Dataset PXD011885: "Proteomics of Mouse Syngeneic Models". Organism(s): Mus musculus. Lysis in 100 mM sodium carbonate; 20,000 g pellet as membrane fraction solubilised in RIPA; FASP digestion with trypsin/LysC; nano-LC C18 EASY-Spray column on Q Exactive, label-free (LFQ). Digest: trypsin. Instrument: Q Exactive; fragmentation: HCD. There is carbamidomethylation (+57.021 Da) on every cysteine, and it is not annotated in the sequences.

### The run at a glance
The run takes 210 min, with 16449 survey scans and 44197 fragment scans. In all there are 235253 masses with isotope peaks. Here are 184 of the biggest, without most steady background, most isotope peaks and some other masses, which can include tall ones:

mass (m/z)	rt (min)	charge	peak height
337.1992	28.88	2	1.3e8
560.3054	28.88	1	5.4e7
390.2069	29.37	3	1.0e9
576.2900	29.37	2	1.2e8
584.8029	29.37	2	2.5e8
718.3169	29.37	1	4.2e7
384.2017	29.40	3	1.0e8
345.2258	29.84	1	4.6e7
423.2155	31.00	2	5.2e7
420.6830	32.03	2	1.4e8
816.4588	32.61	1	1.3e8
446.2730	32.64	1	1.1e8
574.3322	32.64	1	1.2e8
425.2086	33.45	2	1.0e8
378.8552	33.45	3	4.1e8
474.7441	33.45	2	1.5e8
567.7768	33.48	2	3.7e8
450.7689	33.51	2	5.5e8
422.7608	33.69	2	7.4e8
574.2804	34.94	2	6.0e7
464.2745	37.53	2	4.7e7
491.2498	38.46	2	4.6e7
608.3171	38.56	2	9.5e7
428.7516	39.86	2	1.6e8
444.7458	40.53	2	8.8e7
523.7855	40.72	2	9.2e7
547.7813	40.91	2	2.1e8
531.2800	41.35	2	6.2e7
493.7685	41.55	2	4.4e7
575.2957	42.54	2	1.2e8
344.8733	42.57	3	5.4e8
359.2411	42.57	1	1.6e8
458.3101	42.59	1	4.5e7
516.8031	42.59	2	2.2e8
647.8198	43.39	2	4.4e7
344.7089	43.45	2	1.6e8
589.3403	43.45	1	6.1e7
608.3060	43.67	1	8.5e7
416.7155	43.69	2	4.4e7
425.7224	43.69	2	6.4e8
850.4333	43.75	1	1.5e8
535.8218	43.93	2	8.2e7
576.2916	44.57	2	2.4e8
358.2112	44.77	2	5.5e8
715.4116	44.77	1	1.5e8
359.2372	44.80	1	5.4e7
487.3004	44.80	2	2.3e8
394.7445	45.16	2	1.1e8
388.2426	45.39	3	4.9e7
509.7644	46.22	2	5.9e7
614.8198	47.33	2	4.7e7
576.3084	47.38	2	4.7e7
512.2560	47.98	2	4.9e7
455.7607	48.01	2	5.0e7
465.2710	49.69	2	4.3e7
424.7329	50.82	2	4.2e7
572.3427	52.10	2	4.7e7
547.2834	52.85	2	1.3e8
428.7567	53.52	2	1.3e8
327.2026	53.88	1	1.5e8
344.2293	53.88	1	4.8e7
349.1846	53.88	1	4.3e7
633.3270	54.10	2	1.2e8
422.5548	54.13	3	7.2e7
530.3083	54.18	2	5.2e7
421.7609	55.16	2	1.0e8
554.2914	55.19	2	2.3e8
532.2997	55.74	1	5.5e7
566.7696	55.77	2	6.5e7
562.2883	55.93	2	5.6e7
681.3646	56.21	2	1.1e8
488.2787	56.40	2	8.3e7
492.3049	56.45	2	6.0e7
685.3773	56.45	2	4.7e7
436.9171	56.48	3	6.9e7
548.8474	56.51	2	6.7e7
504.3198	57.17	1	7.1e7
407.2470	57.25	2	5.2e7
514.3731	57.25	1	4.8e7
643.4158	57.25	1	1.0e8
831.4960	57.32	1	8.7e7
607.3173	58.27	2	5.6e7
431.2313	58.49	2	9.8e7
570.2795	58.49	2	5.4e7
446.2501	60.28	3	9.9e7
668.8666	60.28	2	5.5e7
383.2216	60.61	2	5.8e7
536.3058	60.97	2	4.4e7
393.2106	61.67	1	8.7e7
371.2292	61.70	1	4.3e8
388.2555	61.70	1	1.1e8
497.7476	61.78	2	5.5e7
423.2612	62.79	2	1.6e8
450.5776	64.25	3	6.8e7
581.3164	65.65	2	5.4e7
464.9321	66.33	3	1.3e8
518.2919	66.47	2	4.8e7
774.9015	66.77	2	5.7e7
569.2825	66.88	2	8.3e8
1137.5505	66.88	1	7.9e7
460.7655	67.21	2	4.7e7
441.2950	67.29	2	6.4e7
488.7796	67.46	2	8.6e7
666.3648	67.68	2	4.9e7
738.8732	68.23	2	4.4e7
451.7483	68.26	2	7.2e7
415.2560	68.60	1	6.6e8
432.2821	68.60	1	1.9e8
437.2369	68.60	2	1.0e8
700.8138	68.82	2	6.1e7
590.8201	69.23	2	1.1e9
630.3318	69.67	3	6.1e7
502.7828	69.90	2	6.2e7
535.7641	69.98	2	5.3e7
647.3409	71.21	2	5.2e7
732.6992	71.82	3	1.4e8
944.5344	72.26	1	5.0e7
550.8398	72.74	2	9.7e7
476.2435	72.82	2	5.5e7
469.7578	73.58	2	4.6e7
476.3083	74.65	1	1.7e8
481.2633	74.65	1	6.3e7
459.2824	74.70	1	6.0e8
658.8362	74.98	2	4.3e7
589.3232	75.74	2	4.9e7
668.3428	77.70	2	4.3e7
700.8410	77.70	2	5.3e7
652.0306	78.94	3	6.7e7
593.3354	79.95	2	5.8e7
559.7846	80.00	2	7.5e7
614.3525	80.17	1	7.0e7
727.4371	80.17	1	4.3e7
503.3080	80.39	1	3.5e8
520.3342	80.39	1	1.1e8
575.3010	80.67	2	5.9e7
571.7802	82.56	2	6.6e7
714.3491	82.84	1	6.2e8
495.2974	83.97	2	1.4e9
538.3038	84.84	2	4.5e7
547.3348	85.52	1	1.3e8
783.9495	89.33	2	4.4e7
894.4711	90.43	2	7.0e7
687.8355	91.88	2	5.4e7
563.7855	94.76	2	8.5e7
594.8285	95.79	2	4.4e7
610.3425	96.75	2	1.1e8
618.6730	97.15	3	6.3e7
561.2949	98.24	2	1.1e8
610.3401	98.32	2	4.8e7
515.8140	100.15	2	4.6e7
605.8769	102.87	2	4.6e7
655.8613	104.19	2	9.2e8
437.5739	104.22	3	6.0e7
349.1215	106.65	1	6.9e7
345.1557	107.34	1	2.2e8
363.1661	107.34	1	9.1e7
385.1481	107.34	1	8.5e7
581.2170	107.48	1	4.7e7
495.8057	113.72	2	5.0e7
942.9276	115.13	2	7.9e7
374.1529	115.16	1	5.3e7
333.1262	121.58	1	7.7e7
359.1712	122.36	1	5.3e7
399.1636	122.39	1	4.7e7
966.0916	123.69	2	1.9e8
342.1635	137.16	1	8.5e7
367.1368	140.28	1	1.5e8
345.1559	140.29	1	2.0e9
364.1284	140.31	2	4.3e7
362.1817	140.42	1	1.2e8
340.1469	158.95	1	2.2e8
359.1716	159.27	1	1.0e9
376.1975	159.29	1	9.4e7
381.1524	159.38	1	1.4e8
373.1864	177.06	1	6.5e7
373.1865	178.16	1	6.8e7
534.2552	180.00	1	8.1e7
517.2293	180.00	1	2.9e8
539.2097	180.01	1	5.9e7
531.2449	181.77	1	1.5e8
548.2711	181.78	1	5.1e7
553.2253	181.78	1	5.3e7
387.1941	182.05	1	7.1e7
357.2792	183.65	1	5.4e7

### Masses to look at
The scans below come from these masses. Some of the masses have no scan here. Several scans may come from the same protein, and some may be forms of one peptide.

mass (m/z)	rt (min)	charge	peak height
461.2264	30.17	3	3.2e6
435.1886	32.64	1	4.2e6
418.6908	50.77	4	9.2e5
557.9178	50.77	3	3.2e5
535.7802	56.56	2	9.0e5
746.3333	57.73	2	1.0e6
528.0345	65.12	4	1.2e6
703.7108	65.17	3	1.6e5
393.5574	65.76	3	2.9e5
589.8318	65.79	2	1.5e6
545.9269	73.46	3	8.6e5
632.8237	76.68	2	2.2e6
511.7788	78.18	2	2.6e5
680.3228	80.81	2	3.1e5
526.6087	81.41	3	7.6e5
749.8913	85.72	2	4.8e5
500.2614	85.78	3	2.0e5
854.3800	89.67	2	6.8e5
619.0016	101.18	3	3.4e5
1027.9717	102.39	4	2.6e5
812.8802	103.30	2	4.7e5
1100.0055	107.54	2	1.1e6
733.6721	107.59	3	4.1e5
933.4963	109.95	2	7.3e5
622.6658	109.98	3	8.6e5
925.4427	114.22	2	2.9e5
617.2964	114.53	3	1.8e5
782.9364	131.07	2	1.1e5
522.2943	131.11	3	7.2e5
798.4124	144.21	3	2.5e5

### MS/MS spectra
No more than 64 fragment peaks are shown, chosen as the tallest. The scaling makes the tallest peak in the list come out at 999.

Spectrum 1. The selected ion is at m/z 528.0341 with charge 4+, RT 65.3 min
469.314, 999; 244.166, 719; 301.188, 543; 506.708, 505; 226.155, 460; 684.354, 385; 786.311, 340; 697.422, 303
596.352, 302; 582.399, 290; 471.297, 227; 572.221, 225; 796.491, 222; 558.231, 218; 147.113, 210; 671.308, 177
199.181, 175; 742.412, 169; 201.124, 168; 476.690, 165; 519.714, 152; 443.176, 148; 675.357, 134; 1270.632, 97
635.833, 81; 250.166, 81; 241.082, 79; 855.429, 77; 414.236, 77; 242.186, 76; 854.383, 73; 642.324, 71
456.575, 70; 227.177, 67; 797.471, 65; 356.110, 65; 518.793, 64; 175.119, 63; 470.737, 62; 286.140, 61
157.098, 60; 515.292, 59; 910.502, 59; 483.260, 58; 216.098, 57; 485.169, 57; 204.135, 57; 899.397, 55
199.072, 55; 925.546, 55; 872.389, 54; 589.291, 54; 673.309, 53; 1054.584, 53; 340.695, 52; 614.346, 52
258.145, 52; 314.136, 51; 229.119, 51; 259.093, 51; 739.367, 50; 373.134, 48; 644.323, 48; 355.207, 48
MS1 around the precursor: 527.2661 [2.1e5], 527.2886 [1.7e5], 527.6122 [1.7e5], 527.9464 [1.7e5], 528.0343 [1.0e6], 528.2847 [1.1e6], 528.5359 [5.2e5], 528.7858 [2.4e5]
Best hit: LKN[Deamidated]GLSQPSEEEVDIPKPK
Probability correct: 95%
Source protein: Nucleolar RNA helicase 2 (Ddx21, Q9JIK5)
Fragment annotation: y1 at 147.113, internal LS at 201.124, internal SQ at 216.098, y2-18 at 226.155, internal EV at 229.119, internal EE-18 at 241.082, b2 at 242.186, y2 at 244.166, internal GLS at 258.145, internal EE at 259.093, internal N[Deamidated]GL at 286.140, internal PSE at 314.136, b4 at 414.236, internal PSEE at 443.176, y12^3 at 456.575, y4 at 469.314, y9-18^2 at 518.793, internal PSEEE at 572.221, y5 at 582.399, b6-18 at 596.352, b6 at 614.346, y11^2 at 635.833, y12-18^2 at 675.357, y12^2 at 684.354, y6 at 697.422, b7 at 742.412, y7 at 796.491, y8 at 925.546, y9 at 1054.584, y11 at 1270.632

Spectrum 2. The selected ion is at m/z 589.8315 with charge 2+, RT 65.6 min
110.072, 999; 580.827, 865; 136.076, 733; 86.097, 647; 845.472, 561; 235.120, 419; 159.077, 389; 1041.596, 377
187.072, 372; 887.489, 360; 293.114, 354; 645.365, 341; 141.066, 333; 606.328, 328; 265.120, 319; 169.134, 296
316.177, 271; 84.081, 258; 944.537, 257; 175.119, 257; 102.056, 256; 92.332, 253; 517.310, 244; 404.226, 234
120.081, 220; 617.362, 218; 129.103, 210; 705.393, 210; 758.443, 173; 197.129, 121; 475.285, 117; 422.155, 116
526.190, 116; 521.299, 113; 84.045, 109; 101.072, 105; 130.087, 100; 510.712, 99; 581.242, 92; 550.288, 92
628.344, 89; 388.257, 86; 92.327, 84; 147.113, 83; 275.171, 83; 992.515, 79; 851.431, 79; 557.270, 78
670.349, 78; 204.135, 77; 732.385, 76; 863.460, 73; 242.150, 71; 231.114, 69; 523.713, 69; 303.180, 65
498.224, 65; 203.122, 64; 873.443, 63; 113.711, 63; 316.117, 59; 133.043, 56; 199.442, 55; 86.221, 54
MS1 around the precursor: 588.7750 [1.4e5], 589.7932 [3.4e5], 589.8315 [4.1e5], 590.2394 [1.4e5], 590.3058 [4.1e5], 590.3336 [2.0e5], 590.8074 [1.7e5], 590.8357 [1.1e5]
Best hit: HPVLDESLIR
Probability correct: 99%
Source protein: SUN domain-containing protein 1 (Sun1, Q9D666)
Fragment annotation: immonium E-18 at 84.045, immonium L/I at 86.097, immonium E at 102.056, immonium H at 110.072, y1 at 175.119, b2 at 235.120, b3-18 at 316.177, y9^2 at 521.299, p-18^2 at 580.827, y5 at 617.362, y6 at 732.385, y7 at 845.472, b8-18 at 873.443, y8 at 944.537, y9 at 1041.596
Probably mixed in: YEELQITAGR, charge 2, m/z 590.31; its peaks: b2 at 293.114, y3 at 303.180, y4 at 404.226, b3 at 422.155, y5 at 517.310, y6 at 645.365, y8 at 887.489

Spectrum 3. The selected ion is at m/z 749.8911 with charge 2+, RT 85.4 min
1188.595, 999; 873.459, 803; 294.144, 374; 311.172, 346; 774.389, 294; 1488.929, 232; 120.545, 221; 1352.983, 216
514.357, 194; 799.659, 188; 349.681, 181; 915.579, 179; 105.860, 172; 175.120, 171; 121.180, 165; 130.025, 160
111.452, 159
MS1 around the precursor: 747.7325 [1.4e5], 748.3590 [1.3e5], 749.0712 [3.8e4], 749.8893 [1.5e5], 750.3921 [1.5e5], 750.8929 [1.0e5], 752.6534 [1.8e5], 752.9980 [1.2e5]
Best hit: NPVSEVVCATGPLR
Probability correct: 90%
Source protein: Sodium-dependent phosphate transporter 1 (Slc20a1, Q61609)
Fragment annotation: y1 at 175.120, b3-17 at 294.144, b3 at 311.172, y7 at 774.389, y8 at 873.459, y11 at 1188.595

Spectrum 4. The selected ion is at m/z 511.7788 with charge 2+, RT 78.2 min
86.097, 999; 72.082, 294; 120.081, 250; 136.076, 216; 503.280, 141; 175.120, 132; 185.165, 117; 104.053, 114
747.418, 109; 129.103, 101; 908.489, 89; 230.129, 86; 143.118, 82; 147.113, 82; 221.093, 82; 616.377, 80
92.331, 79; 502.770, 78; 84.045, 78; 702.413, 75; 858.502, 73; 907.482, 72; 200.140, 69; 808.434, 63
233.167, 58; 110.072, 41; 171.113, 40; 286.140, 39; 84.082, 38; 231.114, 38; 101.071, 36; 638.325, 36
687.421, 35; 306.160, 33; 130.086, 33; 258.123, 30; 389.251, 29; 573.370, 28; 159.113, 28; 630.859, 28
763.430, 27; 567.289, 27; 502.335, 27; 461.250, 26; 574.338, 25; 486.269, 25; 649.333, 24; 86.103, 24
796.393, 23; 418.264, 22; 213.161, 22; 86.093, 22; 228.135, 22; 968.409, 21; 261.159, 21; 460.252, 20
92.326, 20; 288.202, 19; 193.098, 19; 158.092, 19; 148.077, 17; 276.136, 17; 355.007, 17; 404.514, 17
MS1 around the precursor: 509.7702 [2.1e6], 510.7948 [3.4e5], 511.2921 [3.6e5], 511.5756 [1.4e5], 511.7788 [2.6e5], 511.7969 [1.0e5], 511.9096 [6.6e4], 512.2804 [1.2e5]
Best hit: QFMLNTLR
Probability correct: 98%
Source protein: Hyaluronidase-2 (Hyal2, O35632)
Fragment annotation: immonium Q-17 at 84.045, immonium L/I at 86.097, a1 at 101.071, immonium M at 104.053, immonium F at 120.081, y1-17 at 158.092, y1 at 175.120, internal LN-28 at 200.140, internal LN at 228.135, b2-18 at 258.123, b2 at 276.136, y2 at 288.202, y3 at 389.251, y4-17 at 486.269, p-18^2 at 502.770, y5 at 616.377, y6 at 747.418
Probably mixed in: YGVEALTLR, charge 2, m/z 511.29; its peaks: b2 at 221.093, y4 at 502.335, y5 at 573.370, y6 at 702.413, y8 at 858.502

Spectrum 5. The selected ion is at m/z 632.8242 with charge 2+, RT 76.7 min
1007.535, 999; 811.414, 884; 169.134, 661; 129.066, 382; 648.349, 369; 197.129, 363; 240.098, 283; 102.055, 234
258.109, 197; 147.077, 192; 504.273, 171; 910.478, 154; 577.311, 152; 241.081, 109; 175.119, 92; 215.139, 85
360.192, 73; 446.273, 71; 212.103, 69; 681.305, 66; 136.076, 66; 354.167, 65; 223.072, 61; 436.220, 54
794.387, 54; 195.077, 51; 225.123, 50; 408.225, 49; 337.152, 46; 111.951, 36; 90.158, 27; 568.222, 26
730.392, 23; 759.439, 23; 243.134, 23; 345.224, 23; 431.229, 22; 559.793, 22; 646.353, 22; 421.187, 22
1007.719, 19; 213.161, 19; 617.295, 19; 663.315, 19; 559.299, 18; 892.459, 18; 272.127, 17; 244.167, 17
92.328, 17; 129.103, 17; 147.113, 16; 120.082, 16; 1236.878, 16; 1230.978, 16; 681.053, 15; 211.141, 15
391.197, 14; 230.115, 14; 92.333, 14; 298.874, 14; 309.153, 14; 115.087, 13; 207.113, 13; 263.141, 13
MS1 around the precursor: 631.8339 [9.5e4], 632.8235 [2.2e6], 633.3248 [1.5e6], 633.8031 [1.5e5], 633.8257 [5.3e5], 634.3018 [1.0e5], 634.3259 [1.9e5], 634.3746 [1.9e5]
Best hit: EQPVYAMTGLR
Probability correct: 99%
Source protein: Acylglycerol kinase, mitochondrial (Agk, Q9ESW4)
Fragment annotation: a1 at 102.055, immonium Y at 136.076, internal PV-28 at 169.134, y1 at 175.119, internal PV at 197.129, a2 at 230.115, b2-18 at 240.098, b2-17 at 241.081, b2 at 258.109, internal VY at 263.141, b3-18 at 337.152, y3 at 345.224, internal PVY at 360.192, internal PVYA at 431.229, b4-18 at 436.220, y4 at 446.273, y9^2 at 504.273, y5-18 at 559.299, y10-17^2 at 559.793, y5 at 577.311, b5 at 617.295, y6 at 648.349, internal PVYAMT at 663.315, y7-17 at 794.387, y7 at 811.414, y8 at 910.478, y9 at 1007.535

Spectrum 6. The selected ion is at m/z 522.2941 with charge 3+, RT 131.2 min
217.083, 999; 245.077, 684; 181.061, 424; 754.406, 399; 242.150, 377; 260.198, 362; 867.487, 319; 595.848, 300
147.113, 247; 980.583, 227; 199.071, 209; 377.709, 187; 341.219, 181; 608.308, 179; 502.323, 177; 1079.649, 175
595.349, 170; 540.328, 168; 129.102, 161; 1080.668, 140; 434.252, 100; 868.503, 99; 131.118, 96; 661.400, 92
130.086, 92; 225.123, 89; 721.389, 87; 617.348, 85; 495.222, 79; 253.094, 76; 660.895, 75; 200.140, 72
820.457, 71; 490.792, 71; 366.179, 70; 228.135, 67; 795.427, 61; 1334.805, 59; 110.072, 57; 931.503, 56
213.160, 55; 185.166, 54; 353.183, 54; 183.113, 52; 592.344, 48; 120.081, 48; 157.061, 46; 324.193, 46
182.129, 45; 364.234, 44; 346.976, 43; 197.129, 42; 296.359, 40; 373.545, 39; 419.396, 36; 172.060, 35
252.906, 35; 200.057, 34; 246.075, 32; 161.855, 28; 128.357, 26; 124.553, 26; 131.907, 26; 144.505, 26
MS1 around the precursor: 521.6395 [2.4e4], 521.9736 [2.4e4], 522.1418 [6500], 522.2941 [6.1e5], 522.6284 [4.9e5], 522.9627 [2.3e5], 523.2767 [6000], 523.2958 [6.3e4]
Best hit: DELQVLLHDLELK
Probability correct: 99%
Source protein: SUN domain-containing protein 1 (Sun1, Q9D666)
Fragment annotation: immonium H at 110.072, y1-18 at 129.102, y1-17 at 130.086, y1 at 147.113, internal VL-28 at 185.166, internal QV-28 at 200.140, internal VL at 213.160, a2 at 217.083, internal QV at 228.135, internal LQ at 242.150, b2 at 245.077, internal HD at 253.094, y2 at 260.198, internal LQV at 341.219, internal LLH at 364.234, internal LHD at 366.179, y6^2 at 377.709, y7^2 at 434.252, y8^2 at 490.792, internal HDLE at 495.222, y4 at 502.323, y9^2 at 540.328, y10-18^2 at 595.349, y10-17^2 at 595.848, y5 at 617.348, y11^2 at 660.895, y11^2 13C at 661.400, y6 at 754.406, y7 at 867.487, y8 at 980.583, y9 at 1079.649

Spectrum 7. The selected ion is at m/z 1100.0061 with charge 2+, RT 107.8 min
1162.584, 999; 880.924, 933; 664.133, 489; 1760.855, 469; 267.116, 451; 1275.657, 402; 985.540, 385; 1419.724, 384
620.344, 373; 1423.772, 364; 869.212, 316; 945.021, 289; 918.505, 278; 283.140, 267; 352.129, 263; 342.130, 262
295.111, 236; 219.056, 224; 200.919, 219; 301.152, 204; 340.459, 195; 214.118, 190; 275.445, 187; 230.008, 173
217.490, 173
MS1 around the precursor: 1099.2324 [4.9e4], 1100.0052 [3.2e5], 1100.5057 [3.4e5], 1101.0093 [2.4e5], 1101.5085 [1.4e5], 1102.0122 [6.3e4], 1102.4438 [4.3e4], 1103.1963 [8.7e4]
Best hit: MYGSPEDGSIDEANLSCILK
Probability correct: 90%
Source protein: Lysophosphatidylcholine acyltransferase 1 (Lpcat1, Q3TFD2)
Fragment annotation: a2 at 267.116, b2 at 295.111, internal PED at 342.130, b3 at 352.129, y5 at 620.344, y16^2 at 880.924, y8 at 918.505, y10 at 1162.584, y11 at 1275.657, y13 at 1419.724, y16 at 1760.855

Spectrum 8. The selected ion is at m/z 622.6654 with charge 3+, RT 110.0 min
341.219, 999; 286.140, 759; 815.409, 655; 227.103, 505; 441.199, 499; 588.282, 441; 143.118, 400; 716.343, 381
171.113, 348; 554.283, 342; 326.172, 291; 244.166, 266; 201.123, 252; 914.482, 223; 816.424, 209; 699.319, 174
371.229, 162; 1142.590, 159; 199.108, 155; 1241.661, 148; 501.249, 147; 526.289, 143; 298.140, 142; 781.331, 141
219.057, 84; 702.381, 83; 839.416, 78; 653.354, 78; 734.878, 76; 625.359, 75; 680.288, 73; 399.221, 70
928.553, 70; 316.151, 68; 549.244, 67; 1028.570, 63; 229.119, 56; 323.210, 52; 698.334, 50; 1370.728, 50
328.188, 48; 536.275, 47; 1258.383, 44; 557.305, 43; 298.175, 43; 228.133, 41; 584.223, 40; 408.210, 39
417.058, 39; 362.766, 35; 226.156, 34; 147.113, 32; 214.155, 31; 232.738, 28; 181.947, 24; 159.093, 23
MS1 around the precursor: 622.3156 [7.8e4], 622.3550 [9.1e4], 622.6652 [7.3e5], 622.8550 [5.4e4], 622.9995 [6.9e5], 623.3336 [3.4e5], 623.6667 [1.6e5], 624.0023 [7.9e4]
Best hit: GLDIPEVDLVVQSCPPK
Probability correct: 99%
Source protein: Nucleolar RNA helicase 2 (Ddx21, Q9JIK5)
Fragment annotation: a2 at 143.118, y1 at 147.113, b2 at 171.113, internal PE-28 at 199.108, internal LD-28 at 201.123, y2-18 at 226.156, internal PE at 227.103, internal VQ at 228.133, internal LD at 229.119, y2 at 244.166, b3 at 286.140, y3-18 at 323.210, internal DIP at 326.172, internal VDL at 328.188, y3 at 341.219, a4 at 371.229, b4 at 399.221, y7^2 at 408.210, internal PEVD at 441.199, y4 at 501.249, internal PEVDL at 554.283, y5 at 588.282, internal PEVDLV at 653.354, y6-18 at 698.334, y6-17 at 699.319, y6 at 716.343, y7 at 815.409, b8 at 839.416, y8 at 914.482, y10 at 1142.590, y11 at 1241.661

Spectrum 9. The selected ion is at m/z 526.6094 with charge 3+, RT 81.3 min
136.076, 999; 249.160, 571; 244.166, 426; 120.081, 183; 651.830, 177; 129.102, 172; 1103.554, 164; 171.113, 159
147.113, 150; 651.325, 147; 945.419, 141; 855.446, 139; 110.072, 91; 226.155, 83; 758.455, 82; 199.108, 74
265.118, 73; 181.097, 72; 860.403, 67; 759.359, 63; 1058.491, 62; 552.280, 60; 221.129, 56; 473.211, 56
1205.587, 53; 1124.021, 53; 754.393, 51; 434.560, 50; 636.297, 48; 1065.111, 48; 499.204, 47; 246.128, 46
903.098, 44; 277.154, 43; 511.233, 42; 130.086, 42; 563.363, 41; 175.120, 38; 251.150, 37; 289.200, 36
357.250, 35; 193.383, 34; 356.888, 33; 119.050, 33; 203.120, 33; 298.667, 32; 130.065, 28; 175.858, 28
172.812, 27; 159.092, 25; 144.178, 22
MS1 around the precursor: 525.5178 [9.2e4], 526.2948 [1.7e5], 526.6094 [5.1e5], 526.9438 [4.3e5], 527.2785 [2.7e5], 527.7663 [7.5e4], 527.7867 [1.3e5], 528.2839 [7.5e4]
Best hit: IYPTTFTMEHIPK
Probability correct: 99%
Source protein: SUN domain-containing protein 1 (Sun1, Q9D666)
Fragment annotation: immonium H at 110.072, immonium F at 120.081, y1-18 at 129.102, y1-17 at 130.086, immonium Y at 136.076, y1 at 147.113, internal PT-28 at 171.113, internal PT-18 at 181.097, internal PT at 199.108, y2-18 at 226.155, y2 at 244.166, a2 at 249.160, internal HI at 251.150, b2 at 277.154, y3 at 357.250, y11^3 at 434.560, internal MEHI at 511.233, y9^2 at 552.280, y11^2 at 651.325, y11^2 13C at 651.830, y6 at 754.393, y7 at 855.446, y9 at 1103.554

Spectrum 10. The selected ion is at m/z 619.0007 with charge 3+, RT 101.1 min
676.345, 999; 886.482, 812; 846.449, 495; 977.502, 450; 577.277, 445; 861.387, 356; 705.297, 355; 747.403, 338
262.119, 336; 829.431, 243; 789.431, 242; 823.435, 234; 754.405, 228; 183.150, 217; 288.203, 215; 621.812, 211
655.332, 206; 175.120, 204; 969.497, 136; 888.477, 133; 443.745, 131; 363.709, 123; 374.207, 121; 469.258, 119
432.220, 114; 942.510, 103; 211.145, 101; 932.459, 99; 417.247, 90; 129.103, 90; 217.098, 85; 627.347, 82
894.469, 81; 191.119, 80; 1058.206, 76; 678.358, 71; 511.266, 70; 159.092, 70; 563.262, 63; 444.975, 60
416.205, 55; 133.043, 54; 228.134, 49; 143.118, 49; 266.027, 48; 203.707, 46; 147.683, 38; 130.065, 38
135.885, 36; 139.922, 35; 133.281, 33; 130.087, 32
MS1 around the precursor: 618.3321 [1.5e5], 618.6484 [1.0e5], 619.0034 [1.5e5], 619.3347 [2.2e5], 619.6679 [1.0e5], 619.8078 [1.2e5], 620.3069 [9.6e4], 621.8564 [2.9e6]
Best hit: AFIHWVSQPLVCEIR
Probability correct: 90%
Source protein: Glutamine--tRNA ligase (Qars1, Q8BML9)
Fragment annotation: immonium C(cam) at 133.043, immonium W at 159.092, y1 at 175.120, internal PL-28 at 183.150, a2 at 191.119, internal PL at 211.145, y2 at 288.203, y3 at 417.247, y7^2 at 443.745, b4 at 469.258, y4 at 577.277, b5 at 655.332, y5 at 676.345, b6 at 754.405, y6 at 789.431, y7 at 886.482, b8 at 969.497

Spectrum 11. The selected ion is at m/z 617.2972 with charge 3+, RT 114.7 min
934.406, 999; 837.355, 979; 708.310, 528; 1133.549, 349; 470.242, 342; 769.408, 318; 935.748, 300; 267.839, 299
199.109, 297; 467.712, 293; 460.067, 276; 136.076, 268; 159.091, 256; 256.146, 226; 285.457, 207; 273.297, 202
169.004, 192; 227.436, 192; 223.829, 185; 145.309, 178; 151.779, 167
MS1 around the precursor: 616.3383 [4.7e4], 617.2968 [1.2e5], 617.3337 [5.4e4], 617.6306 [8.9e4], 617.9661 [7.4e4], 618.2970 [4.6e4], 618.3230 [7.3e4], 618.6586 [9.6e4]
Best hit: WPQIMIFPEGTCTNR
Probability correct: 90%
Source protein: Lysophosphatidylcholine acyltransferase 1 (Lpcat1, Q3TFD2)
Fragment annotation: immonium W at 159.091, a2 at 256.146, internal PQIM at 470.242, y6 at 708.310, b6 at 769.408, y7 at 837.355, y8 at 934.406

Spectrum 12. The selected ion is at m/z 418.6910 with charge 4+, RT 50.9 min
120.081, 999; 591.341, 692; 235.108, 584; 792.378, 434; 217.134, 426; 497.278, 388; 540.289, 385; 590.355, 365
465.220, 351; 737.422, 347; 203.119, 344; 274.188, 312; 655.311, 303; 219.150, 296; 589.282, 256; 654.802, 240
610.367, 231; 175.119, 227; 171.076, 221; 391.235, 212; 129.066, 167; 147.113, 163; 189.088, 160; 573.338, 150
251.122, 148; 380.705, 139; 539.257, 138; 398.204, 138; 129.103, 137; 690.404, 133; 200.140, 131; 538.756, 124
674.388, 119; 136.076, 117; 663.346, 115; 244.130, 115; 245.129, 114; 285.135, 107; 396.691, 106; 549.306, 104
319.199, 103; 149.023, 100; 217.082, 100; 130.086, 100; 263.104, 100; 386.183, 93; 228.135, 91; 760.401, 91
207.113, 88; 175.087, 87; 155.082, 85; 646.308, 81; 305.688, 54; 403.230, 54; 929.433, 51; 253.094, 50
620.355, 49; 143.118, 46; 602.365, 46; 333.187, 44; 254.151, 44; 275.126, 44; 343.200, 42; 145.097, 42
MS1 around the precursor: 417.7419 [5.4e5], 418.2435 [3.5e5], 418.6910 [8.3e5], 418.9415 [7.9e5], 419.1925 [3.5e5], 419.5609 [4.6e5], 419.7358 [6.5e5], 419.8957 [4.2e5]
Best hit: TDFMTFHHDHEVR
Probability correct: 99%
Source protein: SUN domain-containing protein 1 (Sun1, Q9D666)
Fragment annotation: immonium F at 120.081, y1 at 175.119, a2 at 189.088, b2 at 217.082, y2 at 274.188, internal TFH at 386.183, y6^2 at 396.691, y3 at 403.230, y7^2 at 465.220, y8^2 at 538.756, y8^2 13C at 539.257, y4 at 540.289, y9^2 at 589.282, y10^2 at 654.802, y5 at 655.311, y6 at 792.378, y7 at 929.433

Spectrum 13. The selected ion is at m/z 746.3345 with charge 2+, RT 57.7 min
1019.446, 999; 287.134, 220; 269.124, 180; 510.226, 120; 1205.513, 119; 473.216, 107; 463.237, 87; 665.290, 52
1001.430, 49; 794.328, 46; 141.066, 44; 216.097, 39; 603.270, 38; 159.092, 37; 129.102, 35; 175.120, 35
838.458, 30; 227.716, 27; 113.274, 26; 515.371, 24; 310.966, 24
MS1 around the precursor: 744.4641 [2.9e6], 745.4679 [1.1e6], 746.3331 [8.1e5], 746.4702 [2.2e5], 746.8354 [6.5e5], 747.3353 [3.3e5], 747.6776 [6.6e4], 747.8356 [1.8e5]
Best hit: ASQWPQESDMGQK
Probability correct: 90%
Source protein: SUN domain-containing protein 1 (Sun1, Q9D666)
Fragment annotation: y1-18 at 129.102, b2-18 at 141.066, immonium W at 159.092, internal SQ at 216.097, b3-18 at 269.124, b3 at 287.134, y4 at 463.237, b4 at 473.216, y9^2 at 510.226, y10^2 at 603.270, y6 at 665.290, y7 at 794.328, y9-18 at 1001.430, y9 at 1019.446, y10 at 1205.513

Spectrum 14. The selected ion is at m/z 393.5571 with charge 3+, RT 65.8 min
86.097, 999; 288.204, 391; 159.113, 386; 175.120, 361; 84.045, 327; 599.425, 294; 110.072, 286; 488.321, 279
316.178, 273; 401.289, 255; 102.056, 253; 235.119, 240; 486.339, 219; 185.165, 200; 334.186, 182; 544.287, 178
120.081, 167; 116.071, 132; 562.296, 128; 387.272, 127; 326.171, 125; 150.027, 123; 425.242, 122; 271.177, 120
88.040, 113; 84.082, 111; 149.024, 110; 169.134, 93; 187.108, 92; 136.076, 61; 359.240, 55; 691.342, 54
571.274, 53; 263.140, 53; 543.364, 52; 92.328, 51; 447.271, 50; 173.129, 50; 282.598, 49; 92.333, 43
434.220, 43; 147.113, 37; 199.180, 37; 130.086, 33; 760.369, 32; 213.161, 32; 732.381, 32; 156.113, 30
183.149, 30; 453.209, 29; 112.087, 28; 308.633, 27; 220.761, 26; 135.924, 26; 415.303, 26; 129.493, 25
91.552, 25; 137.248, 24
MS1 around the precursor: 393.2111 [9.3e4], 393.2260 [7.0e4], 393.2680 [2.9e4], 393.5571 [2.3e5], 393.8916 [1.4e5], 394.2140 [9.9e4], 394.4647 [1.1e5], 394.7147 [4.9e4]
The same neutral mass as scan 2, at another charge and at about the same time. Recurring here: that scan's b2, y1 and y6.
Best hit: HPVLDESLIR
Probability correct: 99%
Source protein: SUN domain-containing protein 1 (Sun1, Q9D666)
Fragment annotation: immonium E-18 at 84.045, immonium L/I at 86.097, immonium D at 88.040, immonium E at 102.056, immonium H at 110.072, immonium R-17 at 112.087, y1 at 175.120, internal VL-28 at 185.165, internal VL at 213.161, b2 at 235.119, y2-17 at 271.177, y2 at 288.204, b3-18 at 316.178, b3 at 334.186, y3 at 401.289, internal PVLD at 425.242, b4 at 447.271, y4 at 488.321, b5-18 at 544.287, b5 at 562.296, b6 at 691.342, y6 at 732.381, b7-18 at 760.369

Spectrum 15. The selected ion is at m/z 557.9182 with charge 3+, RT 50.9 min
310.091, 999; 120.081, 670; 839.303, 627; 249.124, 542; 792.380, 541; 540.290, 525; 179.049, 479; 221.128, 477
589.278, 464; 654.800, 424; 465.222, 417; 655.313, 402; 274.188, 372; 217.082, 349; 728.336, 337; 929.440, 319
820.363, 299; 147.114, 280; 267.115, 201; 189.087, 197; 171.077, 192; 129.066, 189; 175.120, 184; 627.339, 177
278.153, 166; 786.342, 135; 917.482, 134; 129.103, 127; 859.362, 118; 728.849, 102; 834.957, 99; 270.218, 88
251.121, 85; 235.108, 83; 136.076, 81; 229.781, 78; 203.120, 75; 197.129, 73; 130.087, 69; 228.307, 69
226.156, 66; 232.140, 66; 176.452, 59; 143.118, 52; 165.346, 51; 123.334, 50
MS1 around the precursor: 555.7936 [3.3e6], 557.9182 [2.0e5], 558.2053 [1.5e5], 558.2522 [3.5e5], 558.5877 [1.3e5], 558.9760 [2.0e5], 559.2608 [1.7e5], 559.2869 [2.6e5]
The same neutral mass as scan 12, at another charge and at about the same time. Recurring here: scan 12's y2, y4, y5, y6, y7, y7^2, y9^2 and y10^2.
Best hit: TDFMTFHHDHEVR
Probability correct: 99%
Source protein: SUN domain-containing protein 1 (Sun1, Q9D666)
Fragment annotation: immonium F at 120.081, y1 at 175.120, a2 at 189.087, b2 at 217.082, internal TF-28 at 221.128, internal TF at 249.124, y2 at 274.188, y7^2 at 465.222, y4 at 540.290, y9^2 at 589.278, y10^2 at 654.800, y5 at 655.313, y11^2 at 728.336, y6 at 792.380, y7 at 929.440

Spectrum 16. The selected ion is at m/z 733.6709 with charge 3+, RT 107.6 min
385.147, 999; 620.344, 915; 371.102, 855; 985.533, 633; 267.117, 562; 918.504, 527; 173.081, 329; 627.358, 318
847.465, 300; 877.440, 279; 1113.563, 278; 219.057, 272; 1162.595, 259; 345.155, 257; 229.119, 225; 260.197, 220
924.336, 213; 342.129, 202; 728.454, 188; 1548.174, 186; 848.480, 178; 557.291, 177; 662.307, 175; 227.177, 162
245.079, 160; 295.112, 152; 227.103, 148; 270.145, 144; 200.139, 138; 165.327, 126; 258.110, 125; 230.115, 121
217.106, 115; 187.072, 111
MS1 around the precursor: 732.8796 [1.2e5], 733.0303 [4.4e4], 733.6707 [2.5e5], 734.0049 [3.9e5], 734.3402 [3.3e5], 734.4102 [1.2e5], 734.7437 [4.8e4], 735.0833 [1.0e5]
Same neutral mass as scan 7, at another charge and at about the same time. Shared peaks include scan 7's b2, y5, y8 and y10.
Best hit: MYGSPEDGSIDEANLSCILK
Probability correct: 90%
Source protein: Lysophosphatidylcholine acyltransferase 1 (Lpcat1, Q3TFD2)
Fragment annotation: y2 at 260.197, a2 at 267.117, b2 at 295.112, internal PED at 342.129, y5 at 620.344, y7 at 847.465, y8 at 918.504, b9 at 924.336, y10 at 1162.595

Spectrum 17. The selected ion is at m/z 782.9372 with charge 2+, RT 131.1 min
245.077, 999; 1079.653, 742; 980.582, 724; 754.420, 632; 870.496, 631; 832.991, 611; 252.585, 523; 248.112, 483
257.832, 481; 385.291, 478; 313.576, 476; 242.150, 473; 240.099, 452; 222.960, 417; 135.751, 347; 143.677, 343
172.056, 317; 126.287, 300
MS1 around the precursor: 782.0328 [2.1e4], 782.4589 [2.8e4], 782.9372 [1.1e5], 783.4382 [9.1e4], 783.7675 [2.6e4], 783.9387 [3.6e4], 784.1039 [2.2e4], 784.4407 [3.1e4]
The same neutral mass as scan 6, at another charge and at about the same time. The peaks in common include that scan's b2, y6, y8 and y9.
Best hit: DELQVLLHDLELK
Probability correct: 90%
Source protein: SUN domain-containing protein 1 (Sun1, Q9D666)
Fragment annotation: b2 at 245.077, y6 at 754.420, y8 at 980.582, y9 at 1079.653

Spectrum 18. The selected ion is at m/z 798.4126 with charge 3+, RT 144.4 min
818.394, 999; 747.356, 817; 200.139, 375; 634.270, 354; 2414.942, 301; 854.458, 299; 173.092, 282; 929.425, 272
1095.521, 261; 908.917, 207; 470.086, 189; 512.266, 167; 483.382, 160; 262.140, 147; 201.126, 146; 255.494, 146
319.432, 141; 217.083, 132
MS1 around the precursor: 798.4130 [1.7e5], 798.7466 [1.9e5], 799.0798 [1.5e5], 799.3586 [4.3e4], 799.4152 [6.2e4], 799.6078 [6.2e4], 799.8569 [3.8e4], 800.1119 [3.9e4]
Best hit: TALGVSELTVTDLFQAIDQEDK
Probability correct: 60%
Source protein: Lysophosphatidylcholine acyltransferase 1 (Lpcat1, Q3TFD2), if the peptide is right
Fragment annotation: b2 at 173.092, internal TV at 201.126, internal SE at 217.083, y2 at 262.140, y5 at 634.270, y6 at 747.356, y7 at 818.394, b9-18 at 854.458, y8-17 at 929.425

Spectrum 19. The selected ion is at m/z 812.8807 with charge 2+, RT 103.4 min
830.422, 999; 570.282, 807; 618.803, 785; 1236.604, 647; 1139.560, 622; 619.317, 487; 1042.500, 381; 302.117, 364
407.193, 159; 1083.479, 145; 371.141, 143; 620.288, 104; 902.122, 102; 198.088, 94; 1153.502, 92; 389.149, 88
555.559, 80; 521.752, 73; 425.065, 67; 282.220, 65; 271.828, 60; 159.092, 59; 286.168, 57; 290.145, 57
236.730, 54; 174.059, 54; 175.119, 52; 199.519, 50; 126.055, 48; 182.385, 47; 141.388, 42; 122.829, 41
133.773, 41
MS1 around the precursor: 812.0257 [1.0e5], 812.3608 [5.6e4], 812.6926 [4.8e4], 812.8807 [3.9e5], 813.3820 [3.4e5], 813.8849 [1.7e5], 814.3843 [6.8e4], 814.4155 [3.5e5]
Best hit: [Acetyl]-MQSPPPDPLGDCLR
Probability correct: 99%
Source protein: Transmembrane protein 120A (Tmem120a, Q8C1E7)
Fragment annotation: b1 at 174.059, y1 at 175.119, b2 at 302.117, b3-18 at 371.141, b3 at 389.149, internal PPPD at 407.193, y9^2 at 521.752, y10^2 at 570.282, y11^2 at 618.803, y5 at 620.288, y7 at 830.422, y9 at 1042.500, y10 at 1139.560, y11 at 1236.604

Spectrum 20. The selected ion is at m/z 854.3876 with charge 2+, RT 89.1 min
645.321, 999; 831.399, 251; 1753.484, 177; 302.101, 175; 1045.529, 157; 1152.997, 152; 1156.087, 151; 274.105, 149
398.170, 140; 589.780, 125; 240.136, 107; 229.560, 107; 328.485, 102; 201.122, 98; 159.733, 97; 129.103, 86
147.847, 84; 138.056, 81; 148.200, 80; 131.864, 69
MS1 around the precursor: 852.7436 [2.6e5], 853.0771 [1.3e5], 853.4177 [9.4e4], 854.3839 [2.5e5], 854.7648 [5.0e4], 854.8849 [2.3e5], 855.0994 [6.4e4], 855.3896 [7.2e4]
Best hit: GDEMETLTWPNADTK
Probability correct: 90%
Source protein: Sodium-dependent phosphate transporter 1 (Slc20a1, Q61609)
Fragment annotation: y1-18 at 129.103, a3 at 274.105, b3 at 302.101, internal PNAD at 398.170, y6 at 645.321, y7 at 831.399, y9 at 1045.529

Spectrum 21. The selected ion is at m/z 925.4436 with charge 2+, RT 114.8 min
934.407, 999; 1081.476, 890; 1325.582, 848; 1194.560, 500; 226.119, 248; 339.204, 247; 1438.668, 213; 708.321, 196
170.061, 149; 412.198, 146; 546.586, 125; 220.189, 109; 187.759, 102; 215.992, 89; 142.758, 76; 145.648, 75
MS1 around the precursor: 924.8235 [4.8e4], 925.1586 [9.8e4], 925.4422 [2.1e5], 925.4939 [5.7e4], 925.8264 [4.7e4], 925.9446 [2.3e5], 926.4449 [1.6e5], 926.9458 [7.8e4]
Best hit: WPQIMIFPEGTCTNR
Probability correct: 90%
Source protein: Lysophosphatidylcholine acyltransferase 1 (Lpcat1, Q3TFD2)
Fragment annotation: internal PQ at 226.119, internal PQI at 339.204, b3 at 412.198, y8 at 934.407, y9 at 1081.476, y10 at 1194.560, y12 at 1438.668

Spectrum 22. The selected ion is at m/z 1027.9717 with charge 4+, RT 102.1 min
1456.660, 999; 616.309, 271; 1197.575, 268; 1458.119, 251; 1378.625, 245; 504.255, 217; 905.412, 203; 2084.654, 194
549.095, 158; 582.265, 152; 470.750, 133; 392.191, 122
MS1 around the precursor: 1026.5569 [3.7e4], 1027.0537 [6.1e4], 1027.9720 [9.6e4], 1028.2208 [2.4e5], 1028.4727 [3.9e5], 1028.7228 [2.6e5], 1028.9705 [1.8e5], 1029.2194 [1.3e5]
Best hit: LHTYTPPQCVPENTGYTYALSSSYSSDALDFETEHK
Probability correct: 60%
Source protein: SUN domain-containing protein 1 (Sun1, Q9D666), if the peptide is right
Fragment annotation: b5 at 616.309, y7 at 905.412, b10 at 1197.575, y12 at 1378.625, y26^2 at 1456.660

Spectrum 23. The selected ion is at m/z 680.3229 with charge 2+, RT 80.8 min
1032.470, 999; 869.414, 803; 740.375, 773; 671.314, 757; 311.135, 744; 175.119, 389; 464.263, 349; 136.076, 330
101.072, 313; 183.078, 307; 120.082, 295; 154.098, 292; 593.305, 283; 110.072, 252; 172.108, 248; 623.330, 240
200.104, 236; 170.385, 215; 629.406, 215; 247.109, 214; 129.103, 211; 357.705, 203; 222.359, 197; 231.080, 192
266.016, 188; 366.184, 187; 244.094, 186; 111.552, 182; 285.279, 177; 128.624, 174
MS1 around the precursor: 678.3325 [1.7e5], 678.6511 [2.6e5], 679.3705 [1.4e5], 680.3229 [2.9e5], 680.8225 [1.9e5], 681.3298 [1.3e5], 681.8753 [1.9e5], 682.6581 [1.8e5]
Best hit: QAQYEFEFAAR
Probability correct: 99%
Source protein: Hyaluronidase-2 (Hyal2, O35632)
Fragment annotation: a1 at 101.072, immonium F at 120.082, immonium Y at 136.076, a2 at 172.108, y1 at 175.119, b2-17 at 183.078, b2 at 200.104, b3-17 at 311.135, y4 at 464.263, y5 at 593.305, p-18^2 at 671.314, y6 at 740.375, y7 at 869.414, y8 at 1032.470

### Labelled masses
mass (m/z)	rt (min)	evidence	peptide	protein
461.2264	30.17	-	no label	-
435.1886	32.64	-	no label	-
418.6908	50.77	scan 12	TDFMTFHHDHEVR	Sun1
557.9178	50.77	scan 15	TDFMTFHHDHEVR	Sun1
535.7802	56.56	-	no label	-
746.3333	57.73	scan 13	ASQWPQESDMGQK	Sun1
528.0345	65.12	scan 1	LKN[Deamidated]GLSQPSEEEVDIPKPK	Ddx21
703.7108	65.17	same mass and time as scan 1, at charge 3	LKN[Deamidated]GLSQPSEEEVDIPKPK	Ddx21
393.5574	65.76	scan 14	HPVLDESLIR	Sun1
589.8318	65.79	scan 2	HPVLDESLIR	Sun1
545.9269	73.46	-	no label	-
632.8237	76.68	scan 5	EQPVYAMTGLR	Agk
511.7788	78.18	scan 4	QFMLNTLR	Hyal2
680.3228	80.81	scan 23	QAQYEFEFAAR	Hyal2
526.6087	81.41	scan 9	IYPTTFTMEHIPK	Sun1
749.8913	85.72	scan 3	NPVSEVVCATGPLR	Slc20a1
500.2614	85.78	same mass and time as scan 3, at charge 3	NPVSEVVCATGPLR	Slc20a1
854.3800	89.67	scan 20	GDEMETLTWPNADTK	Slc20a1
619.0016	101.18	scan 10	AFIHWVSQPLVCEIR	Qars1
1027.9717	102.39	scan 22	LHTYTPPQCVPENTGYTYALSSSYSSDALDFETEHK (uncertain)	Sun1, if the peptide is right
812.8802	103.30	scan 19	[Acetyl]-MQSPPPDPLGDCLR	Tmem120a
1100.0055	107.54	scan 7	MYGSPEDGSIDEANLSCILK	Lpcat1
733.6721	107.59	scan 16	MYGSPEDGSIDEANLSCILK	Lpcat1
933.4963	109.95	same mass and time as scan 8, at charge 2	GLDIPEVDLVVQSCPPK	Ddx21
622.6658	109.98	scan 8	GLDIPEVDLVVQSCPPK	Ddx21
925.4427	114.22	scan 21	WPQIMIFPEGTCTNR	Lpcat1
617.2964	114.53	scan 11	WPQIMIFPEGTCTNR	Lpcat1
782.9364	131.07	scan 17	DELQVLLHDLELK	Sun1
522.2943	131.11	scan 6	DELQVLLHDLELK	Sun1
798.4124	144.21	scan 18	TALGVSELTVTDLFQAIDQEDK (uncertain)	Lpcat1, if the peptide is right

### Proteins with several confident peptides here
- Scans 1 and 8: 2 peptides of Nucleolar RNA helicase 2 (Ddx21, Q9JIK5). These scans cover residues 184-202 and 572-588 of its 851 residues.
- Scans 2, 6, 9, 12, 13, 14, 15 and 17: 5 peptides of SUN domain-containing protein 1 (Sun1, Q9D666). These scans cover residues 133-142, 481-493, 557-569, 674-686 and 815-827 of its 913 residues. Scan 22 may belong here too.
- Scans 3 and 20: 2 peptides of Sodium-dependent phosphate transporter 1 (Slc20a1, Q61609). These scans cover residues 300-313 and 445-459 of its 681 residues.
- Scans 4 and 23: 2 peptides of Hyaluronidase-2 (Hyal2, O35632). These scans cover residues 174-192 of its 473 residues.
- Scans 7, 11, 16 and 21: 2 peptides of Lysophosphatidylcholine acyltransferase 1 (Lpcat1, Q3TFD2). These scans cover residues 200-214 and 427-446 of its 534 residues. Scan 18 may belong here too.